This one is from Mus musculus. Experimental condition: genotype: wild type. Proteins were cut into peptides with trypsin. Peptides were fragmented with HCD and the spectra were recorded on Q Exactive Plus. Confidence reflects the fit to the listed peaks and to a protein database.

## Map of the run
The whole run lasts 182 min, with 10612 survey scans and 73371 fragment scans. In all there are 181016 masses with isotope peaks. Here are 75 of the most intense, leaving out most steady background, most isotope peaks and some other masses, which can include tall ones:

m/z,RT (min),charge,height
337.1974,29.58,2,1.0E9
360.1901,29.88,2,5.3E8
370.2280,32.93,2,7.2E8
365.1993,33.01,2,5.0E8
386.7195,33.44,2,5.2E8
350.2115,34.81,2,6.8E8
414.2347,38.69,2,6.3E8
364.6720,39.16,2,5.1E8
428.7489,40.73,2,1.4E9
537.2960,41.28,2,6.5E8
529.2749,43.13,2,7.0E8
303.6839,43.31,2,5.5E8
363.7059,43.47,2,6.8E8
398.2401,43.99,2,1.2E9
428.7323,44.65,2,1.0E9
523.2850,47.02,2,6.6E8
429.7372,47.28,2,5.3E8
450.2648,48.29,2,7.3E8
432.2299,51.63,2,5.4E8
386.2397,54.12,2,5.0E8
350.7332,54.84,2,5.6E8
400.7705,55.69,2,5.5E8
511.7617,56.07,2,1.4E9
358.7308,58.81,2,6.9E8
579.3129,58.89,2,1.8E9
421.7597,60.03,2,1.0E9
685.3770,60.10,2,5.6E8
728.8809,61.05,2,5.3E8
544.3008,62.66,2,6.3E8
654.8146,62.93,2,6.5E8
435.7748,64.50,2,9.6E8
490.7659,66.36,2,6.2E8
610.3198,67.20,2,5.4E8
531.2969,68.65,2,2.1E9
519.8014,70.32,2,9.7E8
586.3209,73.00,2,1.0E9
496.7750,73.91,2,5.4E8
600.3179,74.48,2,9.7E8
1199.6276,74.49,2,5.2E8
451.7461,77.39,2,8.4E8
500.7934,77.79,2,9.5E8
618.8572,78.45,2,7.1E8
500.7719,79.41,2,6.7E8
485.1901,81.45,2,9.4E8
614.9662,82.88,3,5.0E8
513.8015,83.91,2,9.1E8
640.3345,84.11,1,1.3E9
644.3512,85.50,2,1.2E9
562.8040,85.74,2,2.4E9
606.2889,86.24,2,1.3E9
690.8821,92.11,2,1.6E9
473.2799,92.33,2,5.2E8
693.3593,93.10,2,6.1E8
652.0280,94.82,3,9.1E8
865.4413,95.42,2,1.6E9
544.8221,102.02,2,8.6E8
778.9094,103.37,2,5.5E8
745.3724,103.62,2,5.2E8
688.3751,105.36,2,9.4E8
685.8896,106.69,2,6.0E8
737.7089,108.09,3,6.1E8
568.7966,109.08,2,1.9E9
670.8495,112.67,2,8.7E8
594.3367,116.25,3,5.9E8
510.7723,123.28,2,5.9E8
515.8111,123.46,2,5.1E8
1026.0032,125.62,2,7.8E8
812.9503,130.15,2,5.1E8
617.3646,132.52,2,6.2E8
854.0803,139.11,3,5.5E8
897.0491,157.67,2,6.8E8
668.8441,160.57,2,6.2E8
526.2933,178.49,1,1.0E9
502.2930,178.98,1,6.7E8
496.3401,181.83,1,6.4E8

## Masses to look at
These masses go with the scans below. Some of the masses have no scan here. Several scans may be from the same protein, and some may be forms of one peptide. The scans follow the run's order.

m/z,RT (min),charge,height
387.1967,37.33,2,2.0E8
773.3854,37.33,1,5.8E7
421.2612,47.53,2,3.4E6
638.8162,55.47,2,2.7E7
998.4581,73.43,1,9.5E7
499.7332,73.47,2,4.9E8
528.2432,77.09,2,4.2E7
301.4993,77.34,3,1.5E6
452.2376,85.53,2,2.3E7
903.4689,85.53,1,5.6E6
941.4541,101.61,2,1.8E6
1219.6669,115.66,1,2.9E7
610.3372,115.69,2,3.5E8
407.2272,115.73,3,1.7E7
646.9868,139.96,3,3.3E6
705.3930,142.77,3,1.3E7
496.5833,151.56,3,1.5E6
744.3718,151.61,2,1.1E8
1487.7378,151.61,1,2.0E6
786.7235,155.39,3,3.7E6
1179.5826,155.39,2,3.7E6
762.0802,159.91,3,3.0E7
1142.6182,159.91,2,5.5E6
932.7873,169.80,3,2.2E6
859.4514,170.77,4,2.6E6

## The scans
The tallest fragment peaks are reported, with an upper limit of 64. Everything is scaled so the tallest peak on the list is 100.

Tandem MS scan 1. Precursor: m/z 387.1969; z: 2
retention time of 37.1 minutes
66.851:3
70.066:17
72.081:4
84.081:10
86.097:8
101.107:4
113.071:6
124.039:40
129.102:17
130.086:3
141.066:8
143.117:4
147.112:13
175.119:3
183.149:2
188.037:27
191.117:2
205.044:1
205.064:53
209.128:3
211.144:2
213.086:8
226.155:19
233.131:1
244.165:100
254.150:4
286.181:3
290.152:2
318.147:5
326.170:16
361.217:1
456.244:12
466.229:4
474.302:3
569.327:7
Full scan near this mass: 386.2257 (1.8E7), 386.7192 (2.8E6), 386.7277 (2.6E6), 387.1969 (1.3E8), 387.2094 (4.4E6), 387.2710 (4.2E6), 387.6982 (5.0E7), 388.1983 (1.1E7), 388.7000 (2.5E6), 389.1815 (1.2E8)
Annotated peaks: 147.112 is y1, 244.165 is y2, 456.244 is y4, 569.327 is y5, 205.064 is b2, 318.147 is b3, 129.102 is y1-H2O, 130.086 is y1-NH3, 226.155 is y2-H2O, 141.066 is b2-CH4SO, 254.150 is b3-CH4SO, 466.229 is b5-CH4SO, 290.152 is a3, 183.149 is int. LP-CO, 211.144 is int. LP, 213.086 is int. PD, 326.170 is int. LPD, 70.066 is immonium P, 84.081 is immonium K-NH3, 86.097 is immonium L/I, 101.107 is immonium K
Sequence: GM(+15.99)LPDPK
ID confidence: 98%
Protein: ADP/ATP translocase 1 (Slc25a4, P48962) (or a close relative)

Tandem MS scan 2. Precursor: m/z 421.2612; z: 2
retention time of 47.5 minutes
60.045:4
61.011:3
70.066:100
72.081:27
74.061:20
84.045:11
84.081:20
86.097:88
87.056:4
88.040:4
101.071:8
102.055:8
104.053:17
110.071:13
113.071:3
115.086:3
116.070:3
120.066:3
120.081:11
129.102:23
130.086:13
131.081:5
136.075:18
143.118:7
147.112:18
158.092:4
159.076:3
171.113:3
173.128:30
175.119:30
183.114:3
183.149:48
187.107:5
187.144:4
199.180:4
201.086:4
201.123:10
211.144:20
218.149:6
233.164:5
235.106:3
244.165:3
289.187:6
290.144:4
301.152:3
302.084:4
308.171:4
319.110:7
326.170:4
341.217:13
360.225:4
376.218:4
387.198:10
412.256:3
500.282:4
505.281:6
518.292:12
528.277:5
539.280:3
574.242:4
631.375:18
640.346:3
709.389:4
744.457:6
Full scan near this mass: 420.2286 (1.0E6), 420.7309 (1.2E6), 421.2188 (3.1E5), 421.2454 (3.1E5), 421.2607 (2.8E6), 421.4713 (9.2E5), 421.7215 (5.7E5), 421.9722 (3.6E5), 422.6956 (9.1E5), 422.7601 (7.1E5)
Annotated peaks: 147.112 is y1, 218.149 is y2, 289.187 is y3, 360.225 is y4, 518.292 is y6, 631.375 is y7, 744.457 is y8, 211.144 is b2, 129.102 is y1-H2O, 130.086 is y1-NH3, 201.123 is y2-NH3, 500.282 is y6-H2O, 183.149 is a2, 412.256 is parent-H2O(2+), 131.081 is int. GT-CO, 143.118 is int. LG-CO, 159.076 is int. GT, 171.113 is int. LG, 301.152 is int. GTAA, 70.066 is immonium P, 74.061 is immonium T, 84.081 is immonium K-NH3, 86.097 is immonium L/I
Sequence: PLLGTAAAK
ID confidence: 99%
Protein: RIKEN cDNA D430041D05 gene (D430041D05Rik, A0A2R8VKG2)

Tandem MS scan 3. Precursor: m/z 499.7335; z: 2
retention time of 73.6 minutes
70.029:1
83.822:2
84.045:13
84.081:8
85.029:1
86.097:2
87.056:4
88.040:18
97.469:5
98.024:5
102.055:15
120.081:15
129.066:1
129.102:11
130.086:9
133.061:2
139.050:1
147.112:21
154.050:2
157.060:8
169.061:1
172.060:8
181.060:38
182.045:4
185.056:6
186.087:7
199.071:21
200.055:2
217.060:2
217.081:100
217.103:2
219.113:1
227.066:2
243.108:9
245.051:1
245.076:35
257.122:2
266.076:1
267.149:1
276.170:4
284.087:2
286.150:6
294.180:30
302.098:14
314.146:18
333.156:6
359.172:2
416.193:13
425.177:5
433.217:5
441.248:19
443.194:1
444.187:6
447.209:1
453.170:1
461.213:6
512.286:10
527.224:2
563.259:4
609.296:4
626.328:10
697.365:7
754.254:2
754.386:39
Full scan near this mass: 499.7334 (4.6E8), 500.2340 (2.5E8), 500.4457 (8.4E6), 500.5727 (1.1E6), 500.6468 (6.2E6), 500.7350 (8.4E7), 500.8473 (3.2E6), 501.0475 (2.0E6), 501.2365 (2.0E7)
Annotated peaks: 147.112 is y1, 294.180 is y2, 441.248 is y3, 512.286 is y4, 626.328 is y5, 697.365 is y6, 754.386 is y7, 245.076 is b2, 302.098 is b3, 129.102 is y1-H2O, 130.086 is y1-NH3, 276.170 is y2-H2O, 609.296 is y5-NH3, 433.217 is y8-H2O(2+), 227.066 is b2-H2O, 284.087 is b3-H2O, 88.040 is a1, 217.081 is a2, 129.066 is int. GA, 186.087 is int. AN, 219.113 is int. AF, 243.108 is int. GAN, 257.122 is int. ANA, 314.146 is int. GANA, 333.156 is int. NAF, 84.045 is immonium E-H2O, 84.081 is immonium K-NH3, 87.056 is immonium N, 102.055 is immonium E, 120.081 is immonium F
Sequence: DEGANAFFK
ID confidence: 99%
Protein: ADP/ATP translocase 1 (Slc25a4, P48962)

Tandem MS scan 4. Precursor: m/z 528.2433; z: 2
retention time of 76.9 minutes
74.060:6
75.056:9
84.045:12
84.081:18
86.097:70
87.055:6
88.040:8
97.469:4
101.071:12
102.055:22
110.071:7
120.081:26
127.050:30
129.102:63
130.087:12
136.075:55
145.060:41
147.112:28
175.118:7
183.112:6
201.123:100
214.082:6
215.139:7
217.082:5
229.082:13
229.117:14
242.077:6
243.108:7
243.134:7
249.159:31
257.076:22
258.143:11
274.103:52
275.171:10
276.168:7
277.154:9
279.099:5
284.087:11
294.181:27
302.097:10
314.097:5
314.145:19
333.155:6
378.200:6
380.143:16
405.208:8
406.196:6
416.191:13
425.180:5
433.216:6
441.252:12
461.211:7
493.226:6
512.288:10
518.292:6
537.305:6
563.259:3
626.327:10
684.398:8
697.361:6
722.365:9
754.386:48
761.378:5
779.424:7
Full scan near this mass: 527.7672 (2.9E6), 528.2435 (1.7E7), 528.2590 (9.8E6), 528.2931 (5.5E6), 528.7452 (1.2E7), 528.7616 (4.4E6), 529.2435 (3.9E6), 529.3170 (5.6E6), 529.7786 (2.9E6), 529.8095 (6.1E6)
Relative to scan 3, this peptide measures about 57.02 Da heavier. Shared peaks include scan 3's y1, y2, y3, y4, y5, y6 and y7. Shifted by that mass: scan 3's b2 to 302.097.
Annotated peaks: 147.112 is y1, 294.181 is y2, 441.252 is y3, 512.288 is y4, 626.327 is y5, 697.361 is y6, 754.386 is y7, 302.097 is b2, 129.102 is y1-H2O, 130.087 is y1-NH3, 276.168 is y2-H2O, 277.154 is y2-NH3, 433.216 is y8-H2O(2+), 284.087 is b2-H2O, 145.060 is a1, 274.103 is a2, 243.108 is int. GAN, 314.145 is int. GANA, 333.155 is int. NAF, 84.045 is immonium E-H2O, 84.081 is immonium K-NH3, 87.055 is immonium N, 88.040 is immonium D, 102.055 is immonium E, 120.081 is immonium F
Sequence: (+57.02)-DEGANAFFK
ID confidence: 55%
Competing matches: DE(+57.02)GANAFFK - 10%; D(+57.02)EGANAFFK - 10%
Localization is not certain.
Protein: ADP/ATP translocase 1 (Slc25a4, P48962), if the peptide is right

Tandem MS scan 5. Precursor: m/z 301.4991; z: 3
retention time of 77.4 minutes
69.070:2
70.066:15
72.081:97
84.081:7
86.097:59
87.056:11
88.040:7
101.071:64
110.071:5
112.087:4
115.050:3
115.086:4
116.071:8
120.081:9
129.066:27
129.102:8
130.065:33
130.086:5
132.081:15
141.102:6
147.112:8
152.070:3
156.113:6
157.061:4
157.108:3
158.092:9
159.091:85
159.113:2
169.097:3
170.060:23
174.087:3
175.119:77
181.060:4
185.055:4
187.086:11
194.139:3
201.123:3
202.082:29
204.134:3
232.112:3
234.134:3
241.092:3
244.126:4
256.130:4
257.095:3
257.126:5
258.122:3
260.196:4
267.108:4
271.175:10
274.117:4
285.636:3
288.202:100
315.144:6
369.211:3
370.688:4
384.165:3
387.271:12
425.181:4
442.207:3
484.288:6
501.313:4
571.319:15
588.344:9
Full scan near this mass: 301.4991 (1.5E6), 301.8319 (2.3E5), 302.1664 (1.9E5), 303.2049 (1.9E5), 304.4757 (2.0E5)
Annotated peaks: 175.119 is y1, 288.202 is y2, 387.271 is y3, 194.139 is y3(2+), 501.313 is y4, 588.344 is y5, 129.066 is b2, 315.144 is b3, 157.108 is y1-H2O, 158.092 is y1-NH3, 271.175 is y2-NH3, 484.288 is y4-NH3, 571.319 is y5-NH3, 384.165 is b4-H2O, 101.071 is a2, 174.087 is int. SN-CO, 202.082 is int. SN, 258.122 is int. AW, 274.117 is int. WS, 72.081 is immonium V, 86.097 is immonium L/I, 87.056 is immonium N, 112.087 is immonium R-NH3, 159.091 is immonium W
Sequence: GAWSNVLR
ID confidence: 99%
Protein: ADP/ATP translocase 1 (Slc25a4, P48962) (or a close relative)

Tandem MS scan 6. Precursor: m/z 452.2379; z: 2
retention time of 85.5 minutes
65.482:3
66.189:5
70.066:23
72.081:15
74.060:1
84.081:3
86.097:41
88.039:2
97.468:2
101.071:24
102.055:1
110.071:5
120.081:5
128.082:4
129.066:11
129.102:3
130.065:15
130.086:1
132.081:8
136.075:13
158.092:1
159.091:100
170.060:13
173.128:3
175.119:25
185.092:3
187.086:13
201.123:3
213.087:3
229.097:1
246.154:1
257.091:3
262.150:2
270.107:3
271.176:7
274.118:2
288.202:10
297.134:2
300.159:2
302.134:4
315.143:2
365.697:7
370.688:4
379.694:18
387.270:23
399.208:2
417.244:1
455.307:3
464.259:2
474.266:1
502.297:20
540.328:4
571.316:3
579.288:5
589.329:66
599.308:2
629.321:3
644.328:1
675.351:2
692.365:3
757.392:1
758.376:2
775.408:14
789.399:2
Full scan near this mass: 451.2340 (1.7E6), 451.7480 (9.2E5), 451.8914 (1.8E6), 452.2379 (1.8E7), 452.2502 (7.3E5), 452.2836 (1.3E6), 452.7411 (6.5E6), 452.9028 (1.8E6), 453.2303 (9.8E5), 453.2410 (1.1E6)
Against scan 5, this peptide measures about 0.99 Da heavier. Shared peaks include scan 5's b2, b3, y1, y2 and y3. Shifted by that mass: that scan's y4 to 502.297, y5 to 589.329.
Annotated peaks: 175.119 is y1, 288.202 is y2, 387.270 is y3, 502.297 is y4, 589.329 is y5, 775.408 is y6, 129.066 is b2, 315.143 is b3, 158.092 is y1-NH3, 271.176 is y2-NH3, 571.316 is y5-H2O, 757.392 is y6-H2O, 758.376 is y6-NH3, 379.694 is y6-NH3(2+), 297.134 is b3-H2O, 101.071 is a2, 274.118 is int. WS, 302.134 is int. SN(+0.98)V, 72.081 is immonium V, 86.097 is immonium L/I, 159.091 is immonium W
Sequence: GAWSN(+0.98)VLR
ID confidence: 99%
Protein: ADP/ATP translocase 1 (Slc25a4, P48962) (or a close relative)

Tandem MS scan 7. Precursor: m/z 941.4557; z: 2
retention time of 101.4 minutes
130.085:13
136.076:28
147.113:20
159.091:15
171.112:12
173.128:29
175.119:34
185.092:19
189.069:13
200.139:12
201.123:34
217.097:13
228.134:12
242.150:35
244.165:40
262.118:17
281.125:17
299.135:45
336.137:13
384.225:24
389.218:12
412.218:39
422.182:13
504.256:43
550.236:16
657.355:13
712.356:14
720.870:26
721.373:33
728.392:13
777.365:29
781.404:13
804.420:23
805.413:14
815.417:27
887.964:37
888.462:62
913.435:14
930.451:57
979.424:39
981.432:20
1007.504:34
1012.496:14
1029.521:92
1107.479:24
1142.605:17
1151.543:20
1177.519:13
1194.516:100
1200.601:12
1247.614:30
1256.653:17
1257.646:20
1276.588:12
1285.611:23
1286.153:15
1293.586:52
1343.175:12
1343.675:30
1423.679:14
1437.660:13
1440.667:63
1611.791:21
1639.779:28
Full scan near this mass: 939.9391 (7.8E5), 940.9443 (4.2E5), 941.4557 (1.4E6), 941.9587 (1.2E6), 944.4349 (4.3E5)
Annotated peaks: 175.119 is y1, 422.182 is y3, 550.236 is y4, 777.365 is y6, 979.424 is y8, 1107.479 is y9, 1194.516 is y10, 1293.586 is y11, 1440.667 is y12, 201.123 is b2, 173.128 is a2, 389.218 is int. LQF
Sequence: TVLQFVSQSDNIQSC(+57.02)R
ID confidence: 99%
Protein: RIKEN cDNA D430041D05 gene (D430041D05Rik, A0A2R8VKG2)

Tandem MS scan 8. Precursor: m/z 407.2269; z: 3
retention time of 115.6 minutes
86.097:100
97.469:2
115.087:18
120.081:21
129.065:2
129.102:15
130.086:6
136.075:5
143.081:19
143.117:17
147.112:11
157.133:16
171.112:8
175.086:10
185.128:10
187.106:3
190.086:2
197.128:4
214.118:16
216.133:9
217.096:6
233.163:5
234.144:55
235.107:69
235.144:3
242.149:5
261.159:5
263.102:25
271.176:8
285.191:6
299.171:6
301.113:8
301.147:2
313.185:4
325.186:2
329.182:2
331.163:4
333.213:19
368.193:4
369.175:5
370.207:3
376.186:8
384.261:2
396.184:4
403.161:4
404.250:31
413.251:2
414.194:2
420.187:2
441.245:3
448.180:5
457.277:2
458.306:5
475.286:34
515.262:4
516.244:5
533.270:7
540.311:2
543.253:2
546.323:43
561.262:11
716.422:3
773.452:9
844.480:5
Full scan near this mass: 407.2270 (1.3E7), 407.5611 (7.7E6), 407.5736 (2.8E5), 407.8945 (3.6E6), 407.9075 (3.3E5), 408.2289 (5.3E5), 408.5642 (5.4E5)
Annotated peaks: 147.112 is y1, 234.144 is y2, 333.213 is y3, 404.250 is y4, 475.286 is y5, 546.323 is y6, 716.422 is y8, 773.452 is y9, 844.480 is y10, 263.102 is b2, 376.186 is b3, 561.262 is b6, 129.102 is y1-H2O, 130.086 is y1-NH3, 216.133 is y2-H2O, 457.277 is y5-H2O, 543.253 is b6-H2O, 235.107 is a2, 533.270 is a6, 115.087 is int. AA-CO, 129.065 is int. AG, 143.081 is int. AA, 143.117 is int. GI-CO, 157.133 is int. LA-CO, 171.112 is int. GI, 185.128 is int. LA, 187.106 is int. VS, 214.118 is int. AAA, 233.163 is int. FL-CO, 242.149 is int. LAG, 261.159 is int. FL, 299.171 is int. LAGG, 313.185 is int. GIAA, 329.182 is int. AAVS, 86.097 is immonium L/I, 120.081 is immonium F
Sequence: DFLAGGIAAAVSK
ID confidence: 99%
Protein: ADP/ATP translocase 1 (Slc25a4, P48962)

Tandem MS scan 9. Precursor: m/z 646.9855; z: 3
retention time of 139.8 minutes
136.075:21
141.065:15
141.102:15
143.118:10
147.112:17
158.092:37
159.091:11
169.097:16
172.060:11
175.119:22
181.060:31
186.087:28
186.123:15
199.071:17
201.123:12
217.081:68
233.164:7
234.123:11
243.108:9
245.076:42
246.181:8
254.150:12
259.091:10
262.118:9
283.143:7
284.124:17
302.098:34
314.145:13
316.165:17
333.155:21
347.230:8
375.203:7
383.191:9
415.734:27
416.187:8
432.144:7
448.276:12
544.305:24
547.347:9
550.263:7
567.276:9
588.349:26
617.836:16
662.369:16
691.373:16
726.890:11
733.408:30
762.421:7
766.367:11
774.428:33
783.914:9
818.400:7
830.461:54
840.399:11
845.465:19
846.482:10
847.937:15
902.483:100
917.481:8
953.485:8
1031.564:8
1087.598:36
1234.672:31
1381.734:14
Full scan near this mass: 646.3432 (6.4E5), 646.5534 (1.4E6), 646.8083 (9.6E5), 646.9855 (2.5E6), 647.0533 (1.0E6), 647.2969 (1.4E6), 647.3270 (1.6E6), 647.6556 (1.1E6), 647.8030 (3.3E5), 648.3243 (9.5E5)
Relative to scan 3, the neutral mass is about 940.48 Da heavier. Recurring here: that scan's b2 and b3. Shifted by that mass: scan 3's y1 to 1087.598 (y9 here), y2 to 1234.672 (y10 here), y3 to 1381.734 (y11 here).
Annotated peaks: 175.119 is y1, 588.349 is y5, 774.428 is y6, 845.465 is y7, 902.483 is y8, 1087.598 is y9, 544.305 is y9(2+), 1234.672 is y10, 617.836 is y10(2+), 1381.734 is y11, 691.373 is y11(2+), 726.890 is y12(2+), 783.914 is y13(2+), 847.937 is y15(2+), 245.076 is b2, 302.098 is b3, 158.092 is y1-NH3, 217.081 is a2, 186.087 is int. AN, 243.108 is int. GAN, 314.145 is int. GANA, 333.155 is int. NAF, 159.091 is immonium W
Sequence: DEGANAFFK(+57.02)GAWSNVLR
ID confidence: 90%
Protein: ADP/ATP translocase 1 (Slc25a4, P48962)

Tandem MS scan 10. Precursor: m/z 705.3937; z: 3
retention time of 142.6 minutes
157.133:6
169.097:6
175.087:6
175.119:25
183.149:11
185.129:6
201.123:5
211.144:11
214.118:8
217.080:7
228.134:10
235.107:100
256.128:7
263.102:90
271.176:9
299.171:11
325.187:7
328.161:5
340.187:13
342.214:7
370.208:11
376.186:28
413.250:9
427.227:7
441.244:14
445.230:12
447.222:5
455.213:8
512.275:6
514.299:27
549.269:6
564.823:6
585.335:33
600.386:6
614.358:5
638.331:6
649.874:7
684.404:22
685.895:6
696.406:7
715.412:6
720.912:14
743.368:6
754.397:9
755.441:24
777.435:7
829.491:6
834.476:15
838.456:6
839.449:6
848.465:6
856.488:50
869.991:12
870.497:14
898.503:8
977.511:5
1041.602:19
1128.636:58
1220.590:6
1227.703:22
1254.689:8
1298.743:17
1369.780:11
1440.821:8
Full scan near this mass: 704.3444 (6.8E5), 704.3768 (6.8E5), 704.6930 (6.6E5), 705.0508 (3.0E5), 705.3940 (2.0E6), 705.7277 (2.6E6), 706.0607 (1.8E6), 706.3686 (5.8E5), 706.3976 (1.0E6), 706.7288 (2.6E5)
Relative to scan 8, this peptide measures about 894.50 Da heavier. The peaks in common include that scan's b2 and b3. Shifted by that mass: scan 8's y1 to 1041.602 (y9 here), y2 to 1128.636 (y10 here), y3 to 1227.703 (y11 here), y4 to 1298.743 (y12 here), y5 to 1369.780 (y13 here).
Annotated peaks: 175.119 is y1, 514.299 is y4, 585.335 is y5, 684.404 is y6, 755.441 is y7, 856.488 is y8, 1041.602 is y9, 1128.636 is y10, 564.823 is y10(2+), 1227.703 is y11, 614.358 is y11(2+), 1298.743 is y12, 649.874 is y12(2+), 1369.780 is y13, 1440.821 is y14, 720.912 is y14(2+), 834.476 is y17(2+), 869.991 is y18(2+), 263.102 is b2, 376.186 is b3, 447.222 is b4, 235.107 is a2, 157.133 is int. LA-CO, 169.097 is int. AP, 183.149 is int. PI-CO, 185.129 is int. LA, 211.144 is int. PI, 214.118 is int. AAA, 228.134 is int. GGI, 299.171 is int. LAGG, 340.187 is int. PIE, 870.497 is y18(2+) iso1
Sequence: DFLAGGIAAAVSK(+57.02)TAVAPIER
ID confidence: 90%
Protein: ADP/ATP translocase 1 (Slc25a4, P48962)

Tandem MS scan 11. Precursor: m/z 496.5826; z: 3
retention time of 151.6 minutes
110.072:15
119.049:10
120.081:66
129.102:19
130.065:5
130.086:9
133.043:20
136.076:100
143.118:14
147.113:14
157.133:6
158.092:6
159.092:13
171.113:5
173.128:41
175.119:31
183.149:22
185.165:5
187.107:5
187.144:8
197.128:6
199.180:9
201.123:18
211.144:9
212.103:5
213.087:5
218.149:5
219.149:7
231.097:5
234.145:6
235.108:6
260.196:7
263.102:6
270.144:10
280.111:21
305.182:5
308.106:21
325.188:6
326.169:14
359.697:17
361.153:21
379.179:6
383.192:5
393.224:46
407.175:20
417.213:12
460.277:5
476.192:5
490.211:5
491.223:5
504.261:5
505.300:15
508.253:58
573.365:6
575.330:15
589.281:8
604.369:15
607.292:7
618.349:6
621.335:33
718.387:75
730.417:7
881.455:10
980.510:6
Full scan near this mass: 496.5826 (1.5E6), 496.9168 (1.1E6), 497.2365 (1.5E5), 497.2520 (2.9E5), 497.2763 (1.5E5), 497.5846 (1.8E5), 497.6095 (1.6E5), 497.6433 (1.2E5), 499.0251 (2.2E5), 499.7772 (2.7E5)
Annotated peaks: 175.119 is y1, 393.224 is y3, 508.253 is y4, 621.335 is y5, 718.387 is y6, 359.697 is y6(2+), 881.455 is y7, 201.123 is b2, 361.153 is b3, 607.292 is b5, 158.092 is y1-NH3, 491.223 is y4-NH3, 490.211 is b4-H2O, 589.281 is b5-H2O, 173.128 is a2, 183.149 is int. PL-CO, 211.144 is int. PL, 235.108 is int. DF-CO, 263.102 is int. DF, 280.111 is int. C(+57.02)F-CO, 308.106 is int. C(+57.02)F, 326.169 is int. PLD, 407.175 is int. C(+57.02)FV, 120.081 is immonium F, 133.043 is immonium C(cam), 136.076 is immonium Y
Sequence: SLC(+57.02)FVYPLDFAR
ID confidence: 99%
Protein: ADP/ATP translocase 1 (Slc25a4, P48962) (or a close relative)

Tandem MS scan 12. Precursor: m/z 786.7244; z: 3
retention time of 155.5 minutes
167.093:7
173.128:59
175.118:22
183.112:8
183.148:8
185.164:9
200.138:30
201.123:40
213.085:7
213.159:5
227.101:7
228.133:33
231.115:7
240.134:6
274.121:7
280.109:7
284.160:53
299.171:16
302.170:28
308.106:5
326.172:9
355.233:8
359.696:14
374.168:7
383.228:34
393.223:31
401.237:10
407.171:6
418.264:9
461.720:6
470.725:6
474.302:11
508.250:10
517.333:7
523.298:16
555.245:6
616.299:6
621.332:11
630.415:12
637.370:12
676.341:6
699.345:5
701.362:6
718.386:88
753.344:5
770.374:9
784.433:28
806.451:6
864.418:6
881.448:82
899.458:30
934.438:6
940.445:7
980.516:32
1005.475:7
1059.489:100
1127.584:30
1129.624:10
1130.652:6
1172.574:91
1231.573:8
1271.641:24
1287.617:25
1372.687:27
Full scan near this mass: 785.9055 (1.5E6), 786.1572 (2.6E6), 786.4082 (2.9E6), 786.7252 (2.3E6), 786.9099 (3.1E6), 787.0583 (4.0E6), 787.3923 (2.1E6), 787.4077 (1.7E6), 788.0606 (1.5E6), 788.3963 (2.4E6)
Against scan 11, the neutral mass is about 870.43 Da heavier. Shared peaks include scan 11's y1, y3, y4, y5, y6, y6(2+) and y7. Shifted by that mass: that scan's b3 to 1231.573 (b14 here).
Annotated peaks: 175.118 is y1, 393.223 is y3, 508.250 is y4, 621.332 is y5, 718.386 is y6, 359.696 is y6(2+), 881.448 is y7, 980.516 is y8, 1127.584 is y9, 1287.617 is y10, 228.133 is b2, 299.171 is b3, 699.345 is b9, 770.374 is b10, 1231.573 is b14, 701.362 is y6-NH3, 864.418 is y7-NH3, 753.344 is b10-NH3, 940.445 is b12-H2O, 200.138 is a2, 173.128 is int. SL-CO, 183.112 is int. SL-H2O, 201.123 is int. SL, 274.121 is int. LC(+57.02), 280.109 is int. C(+57.02)F-CO, 284.160 is int. TSL-H2O, 302.170 is int. TSL, 308.106 is int. C(+57.02)F, 326.172 is int. PLD, 407.171 is int. C(+57.02)FV
Sequence: NLASGGAAGATSLC(+57.02)FVYPLDFAR
ID confidence: 99%
Protein: ADP/ATP translocase 1 (Slc25a4, P48962) (or a close relative)

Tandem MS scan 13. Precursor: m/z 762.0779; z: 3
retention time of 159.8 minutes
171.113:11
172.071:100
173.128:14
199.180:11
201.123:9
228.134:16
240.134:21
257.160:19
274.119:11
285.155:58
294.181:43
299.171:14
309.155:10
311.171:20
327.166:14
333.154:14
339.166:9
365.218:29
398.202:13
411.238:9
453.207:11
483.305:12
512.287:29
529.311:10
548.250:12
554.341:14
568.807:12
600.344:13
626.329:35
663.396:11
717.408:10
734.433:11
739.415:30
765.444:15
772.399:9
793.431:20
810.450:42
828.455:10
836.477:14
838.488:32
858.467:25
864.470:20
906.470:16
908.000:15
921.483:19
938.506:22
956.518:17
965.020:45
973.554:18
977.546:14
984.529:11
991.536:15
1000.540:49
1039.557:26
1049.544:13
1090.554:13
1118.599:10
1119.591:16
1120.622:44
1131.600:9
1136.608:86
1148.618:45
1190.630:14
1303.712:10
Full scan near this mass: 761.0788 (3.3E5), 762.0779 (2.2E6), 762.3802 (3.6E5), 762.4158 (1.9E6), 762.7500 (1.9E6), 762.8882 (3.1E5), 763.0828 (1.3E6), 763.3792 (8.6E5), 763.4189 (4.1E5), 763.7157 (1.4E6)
Annotated peaks: 294.181 is y2, 365.218 is y3, 512.287 is y4, 626.329 is y5, 739.415 is y6, 810.450 is y7, 938.506 is y8, 1039.557 is y9, 1136.608 is y10, 568.807 is y10(2+), 858.467 is y14(2+), 908.000 is y15(2+), 965.020 is y16(2+), 1000.540 is y17(2+), 172.071 is b2, 285.155 is b3, 838.488 is b8, 1148.618 is b10, 793.431 is y7-NH3, 921.483 is y8-NH3, 1118.599 is y10-H2O, 1119.591 is y10-NH3, 991.536 is y17-H2O(2+), 339.166 is b4-NH3, 453.207 is b5-NH3, 411.238 is b8-NH3(2+), 984.529 is b9-NH3, 1131.600 is b10-NH3, 257.160 is a3, 1120.622 is a10, 228.134 is int. NL, 299.171 is int. NLA, 309.155 is int. PTQ-H2O, 327.166 is int. PTQ, 333.154 is int. NFA, 398.202 is int. PTQA, 483.305 is int. NVIR
Sequence: GNLANVIRYFPTQALNFAFK
ID confidence: 99%
Protein: ADP/ATP translocase 1 (Slc25a4, P48962) (or a close relative)

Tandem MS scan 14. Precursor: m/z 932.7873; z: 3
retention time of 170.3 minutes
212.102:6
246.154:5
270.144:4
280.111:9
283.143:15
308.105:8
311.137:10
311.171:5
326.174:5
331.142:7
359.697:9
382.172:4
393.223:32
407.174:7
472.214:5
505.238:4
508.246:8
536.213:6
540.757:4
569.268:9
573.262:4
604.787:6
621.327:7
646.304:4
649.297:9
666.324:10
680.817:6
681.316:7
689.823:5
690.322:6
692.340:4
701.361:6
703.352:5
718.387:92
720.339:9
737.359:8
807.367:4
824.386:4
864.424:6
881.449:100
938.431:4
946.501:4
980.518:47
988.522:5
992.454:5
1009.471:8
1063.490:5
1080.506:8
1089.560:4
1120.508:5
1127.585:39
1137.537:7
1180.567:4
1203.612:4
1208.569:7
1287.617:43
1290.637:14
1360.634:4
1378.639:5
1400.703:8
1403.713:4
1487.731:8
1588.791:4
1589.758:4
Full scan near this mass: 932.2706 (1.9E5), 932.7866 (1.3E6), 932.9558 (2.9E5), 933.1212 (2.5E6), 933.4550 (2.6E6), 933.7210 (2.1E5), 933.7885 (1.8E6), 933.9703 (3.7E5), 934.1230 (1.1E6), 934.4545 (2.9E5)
Compared with scan 12, this peptide measures about 438.19 Da heavier. The peaks in common include that scan's y4, y5, y6, y6(2+), y7, y8, y9 and y10. Shifted by that mass: scan 12's b2 to 666.324 (b6 here), b3 to 737.359 (b7 here), b9 to 1137.537 (b13 here), b10 to 1208.569 (b14 here).
Annotated peaks: 246.154 is y2, 393.223 is y3, 508.246 is y4, 621.327 is y5, 311.171 is y5(2+), 718.387 is y6, 359.697 is y6(2+), 881.449 is y7, 980.518 is y8, 1127.585 is y9, 1287.617 is y10, 1400.703 is y11, 1487.731 is y12, 1588.791 is y13, 311.137 is b2, 382.172 is b3, 666.324 is b6, 737.359 is b7, 824.386 is b8, 938.431 is b10, 1009.471 is b11, 1080.506 is b12, 1137.537 is b13, 1208.569 is b14, 701.361 is y6-NH3, 864.424 is y7-NH3, 692.340 is y11-NH3(2+), 536.213 is b5-NH3, 649.297 is b6-NH3, 720.339 is b7-NH3, 807.367 is b8-NH3, 992.454 is b11-NH3, 1063.490 is b12-NH3, 1120.508 is b13-NH3, 1378.639 is b16-H2O, 283.143 is a2, 1180.567 is a14, 280.111 is int. C(+57.02)F-CO, 308.105 is int. C(+57.02)F, 407.174 is int. C(+57.02)FV
Sequence: YFAGNLASGGAAGATSLC(+57.02)FVYPLDFAR
ID confidence: 99%
Protein: ADP/ATP translocase 1 (Slc25a4, P48962) (or a close relative)

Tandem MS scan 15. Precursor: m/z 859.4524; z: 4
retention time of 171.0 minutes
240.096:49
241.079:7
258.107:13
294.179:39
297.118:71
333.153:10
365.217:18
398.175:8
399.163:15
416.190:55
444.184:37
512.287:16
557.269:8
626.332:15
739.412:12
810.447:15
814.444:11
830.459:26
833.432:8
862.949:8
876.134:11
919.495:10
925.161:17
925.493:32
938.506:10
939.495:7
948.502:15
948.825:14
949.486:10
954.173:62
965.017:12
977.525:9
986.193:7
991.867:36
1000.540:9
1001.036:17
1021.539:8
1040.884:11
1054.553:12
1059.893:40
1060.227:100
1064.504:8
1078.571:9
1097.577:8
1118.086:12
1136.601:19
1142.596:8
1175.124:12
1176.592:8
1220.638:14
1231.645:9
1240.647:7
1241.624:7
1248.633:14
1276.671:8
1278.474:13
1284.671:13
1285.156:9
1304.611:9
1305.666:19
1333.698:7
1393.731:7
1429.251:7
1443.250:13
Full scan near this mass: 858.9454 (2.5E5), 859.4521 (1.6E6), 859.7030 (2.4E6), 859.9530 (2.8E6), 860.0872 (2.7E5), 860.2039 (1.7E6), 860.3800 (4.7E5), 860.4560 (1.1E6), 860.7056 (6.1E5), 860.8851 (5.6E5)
Relative to scan 13, the neutral mass is about 1150.57 Da heavier. The peaks in common include scan 13's y4, y5, y6, y7, y8, y10, y16(2+) and y17(2+).
Annotated peaks: 294.179 is y2, 365.217 is y3, 512.287 is y4, 626.332 is y5, 739.412 is y6, 810.447 is y7, 938.506 is y8, 1136.601 is y10, 965.017 is y16(2+), 1000.540 is y17(2+), 1142.596 is y20(2+), 876.134 is y22(3+), 925.161 is y23(3+), 954.173 is y24(3+), 991.867 is y25(3+), 1040.884 is y26(3+), 1059.893 is y27(3+), 258.107 is b2, 1021.539 is y9-H2O, 240.096 is b2-H2O, 241.079 is b2-NH3, 297.118 is b3-H2O, 444.184 is b4-H2O, 557.269 is b5-H2O, 1304.611 is b11-H2O, 333.153 is int. QGF, 925.493 is y23(3+) iso1, 1001.036 is y17(2+) iso1, 1060.227 is y27(3+) iso1
Sequence: EQGFLSFWRGNLANVIRYFPTQALNFAFK
ID confidence: 99%
Protein: ADP/ATP translocase 1 (Slc25a4, P48962)

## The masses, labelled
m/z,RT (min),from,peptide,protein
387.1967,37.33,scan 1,GM(+15.99)LPDPK,Slc25a4 (or a close relative)
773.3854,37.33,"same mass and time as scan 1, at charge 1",GM(+15.99)LPDPK,Slc25a4 (or a close relative)
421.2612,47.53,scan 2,PLLGTAAAK,RIKEN cDNA D430041D05 gene (A0A2R8VKG2)
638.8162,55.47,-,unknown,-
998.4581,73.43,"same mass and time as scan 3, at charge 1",DEGANAFFK,Slc25a4
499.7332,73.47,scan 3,DEGANAFFK,Slc25a4
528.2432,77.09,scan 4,(+57.02)-DEGANAFFK (uncertain),"Slc25a4, if the peptide is right"
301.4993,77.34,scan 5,GAWSNVLR,Slc25a4 (or a close relative)
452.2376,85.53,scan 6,GAWSN(+0.98)VLR,Slc25a4 (or a close relative)
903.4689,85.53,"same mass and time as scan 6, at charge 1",GAWSN(+0.98)VLR,Slc25a4 (or a close relative)
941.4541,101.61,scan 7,TVLQFVSQSDNIQSC(+57.02)R,RIKEN cDNA D430041D05 gene (A0A2R8VKG2)
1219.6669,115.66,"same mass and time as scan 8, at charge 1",DFLAGGIAAAVSK,Slc25a4
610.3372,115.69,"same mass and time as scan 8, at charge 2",DFLAGGIAAAVSK,Slc25a4
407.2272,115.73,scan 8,DFLAGGIAAAVSK,Slc25a4
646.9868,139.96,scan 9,DEGANAFFK(+57.02)GAWSNVLR,Slc25a4
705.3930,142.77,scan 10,DFLAGGIAAAVSK(+57.02)TAVAPIER,Slc25a4
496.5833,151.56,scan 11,SLC(+57.02)FVYPLDFAR,Slc25a4 (or a close relative)
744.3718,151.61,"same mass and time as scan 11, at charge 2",SLC(+57.02)FVYPLDFAR,Slc25a4 (or a close relative)
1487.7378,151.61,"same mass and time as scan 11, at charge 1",SLC(+57.02)FVYPLDFAR,Slc25a4 (or a close relative)
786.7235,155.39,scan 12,NLASGGAAGATSLC(+57.02)FVYPLDFAR,Slc25a4 (or a close relative)
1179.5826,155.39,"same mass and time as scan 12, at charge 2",NLASGGAAGATSLC(+57.02)FVYPLDFAR,Slc25a4 (or a close relative)
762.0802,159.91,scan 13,GNLANVIRYFPTQALNFAFK,Slc25a4 (or a close relative)
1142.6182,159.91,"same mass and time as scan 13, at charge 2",GNLANVIRYFPTQALNFAFK,Slc25a4 (or a close relative)
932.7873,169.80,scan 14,YFAGNLASGGAAGATSLC(+57.02)FVYPLDFAR,Slc25a4 (or a close relative)
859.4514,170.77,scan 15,EQGFLSFWRGNLANVIRYFPTQALNFAFK,Slc25a4

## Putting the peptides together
- Scans 1, 3, 5, 6, 8, 9, 10, 11, 12, 13, 14 and 15: 11 peptides of ADP/ATP translocase 1 (Slc25a4, P48962). These scans cover residues 11-31, 64-92, 112-138, 200-206 and 264-280 of its 298 residues. 6 of the peptides could also come from a close relative. Scan 4 may belong here too.
- Scans 2 and 7: 2 peptides of RIKEN cDNA D430041D05 gene (D430041D05Rik, A0A2R8VKG2). These scans cover residues 1194-1209 and 1390-1398 of its 2099 residues.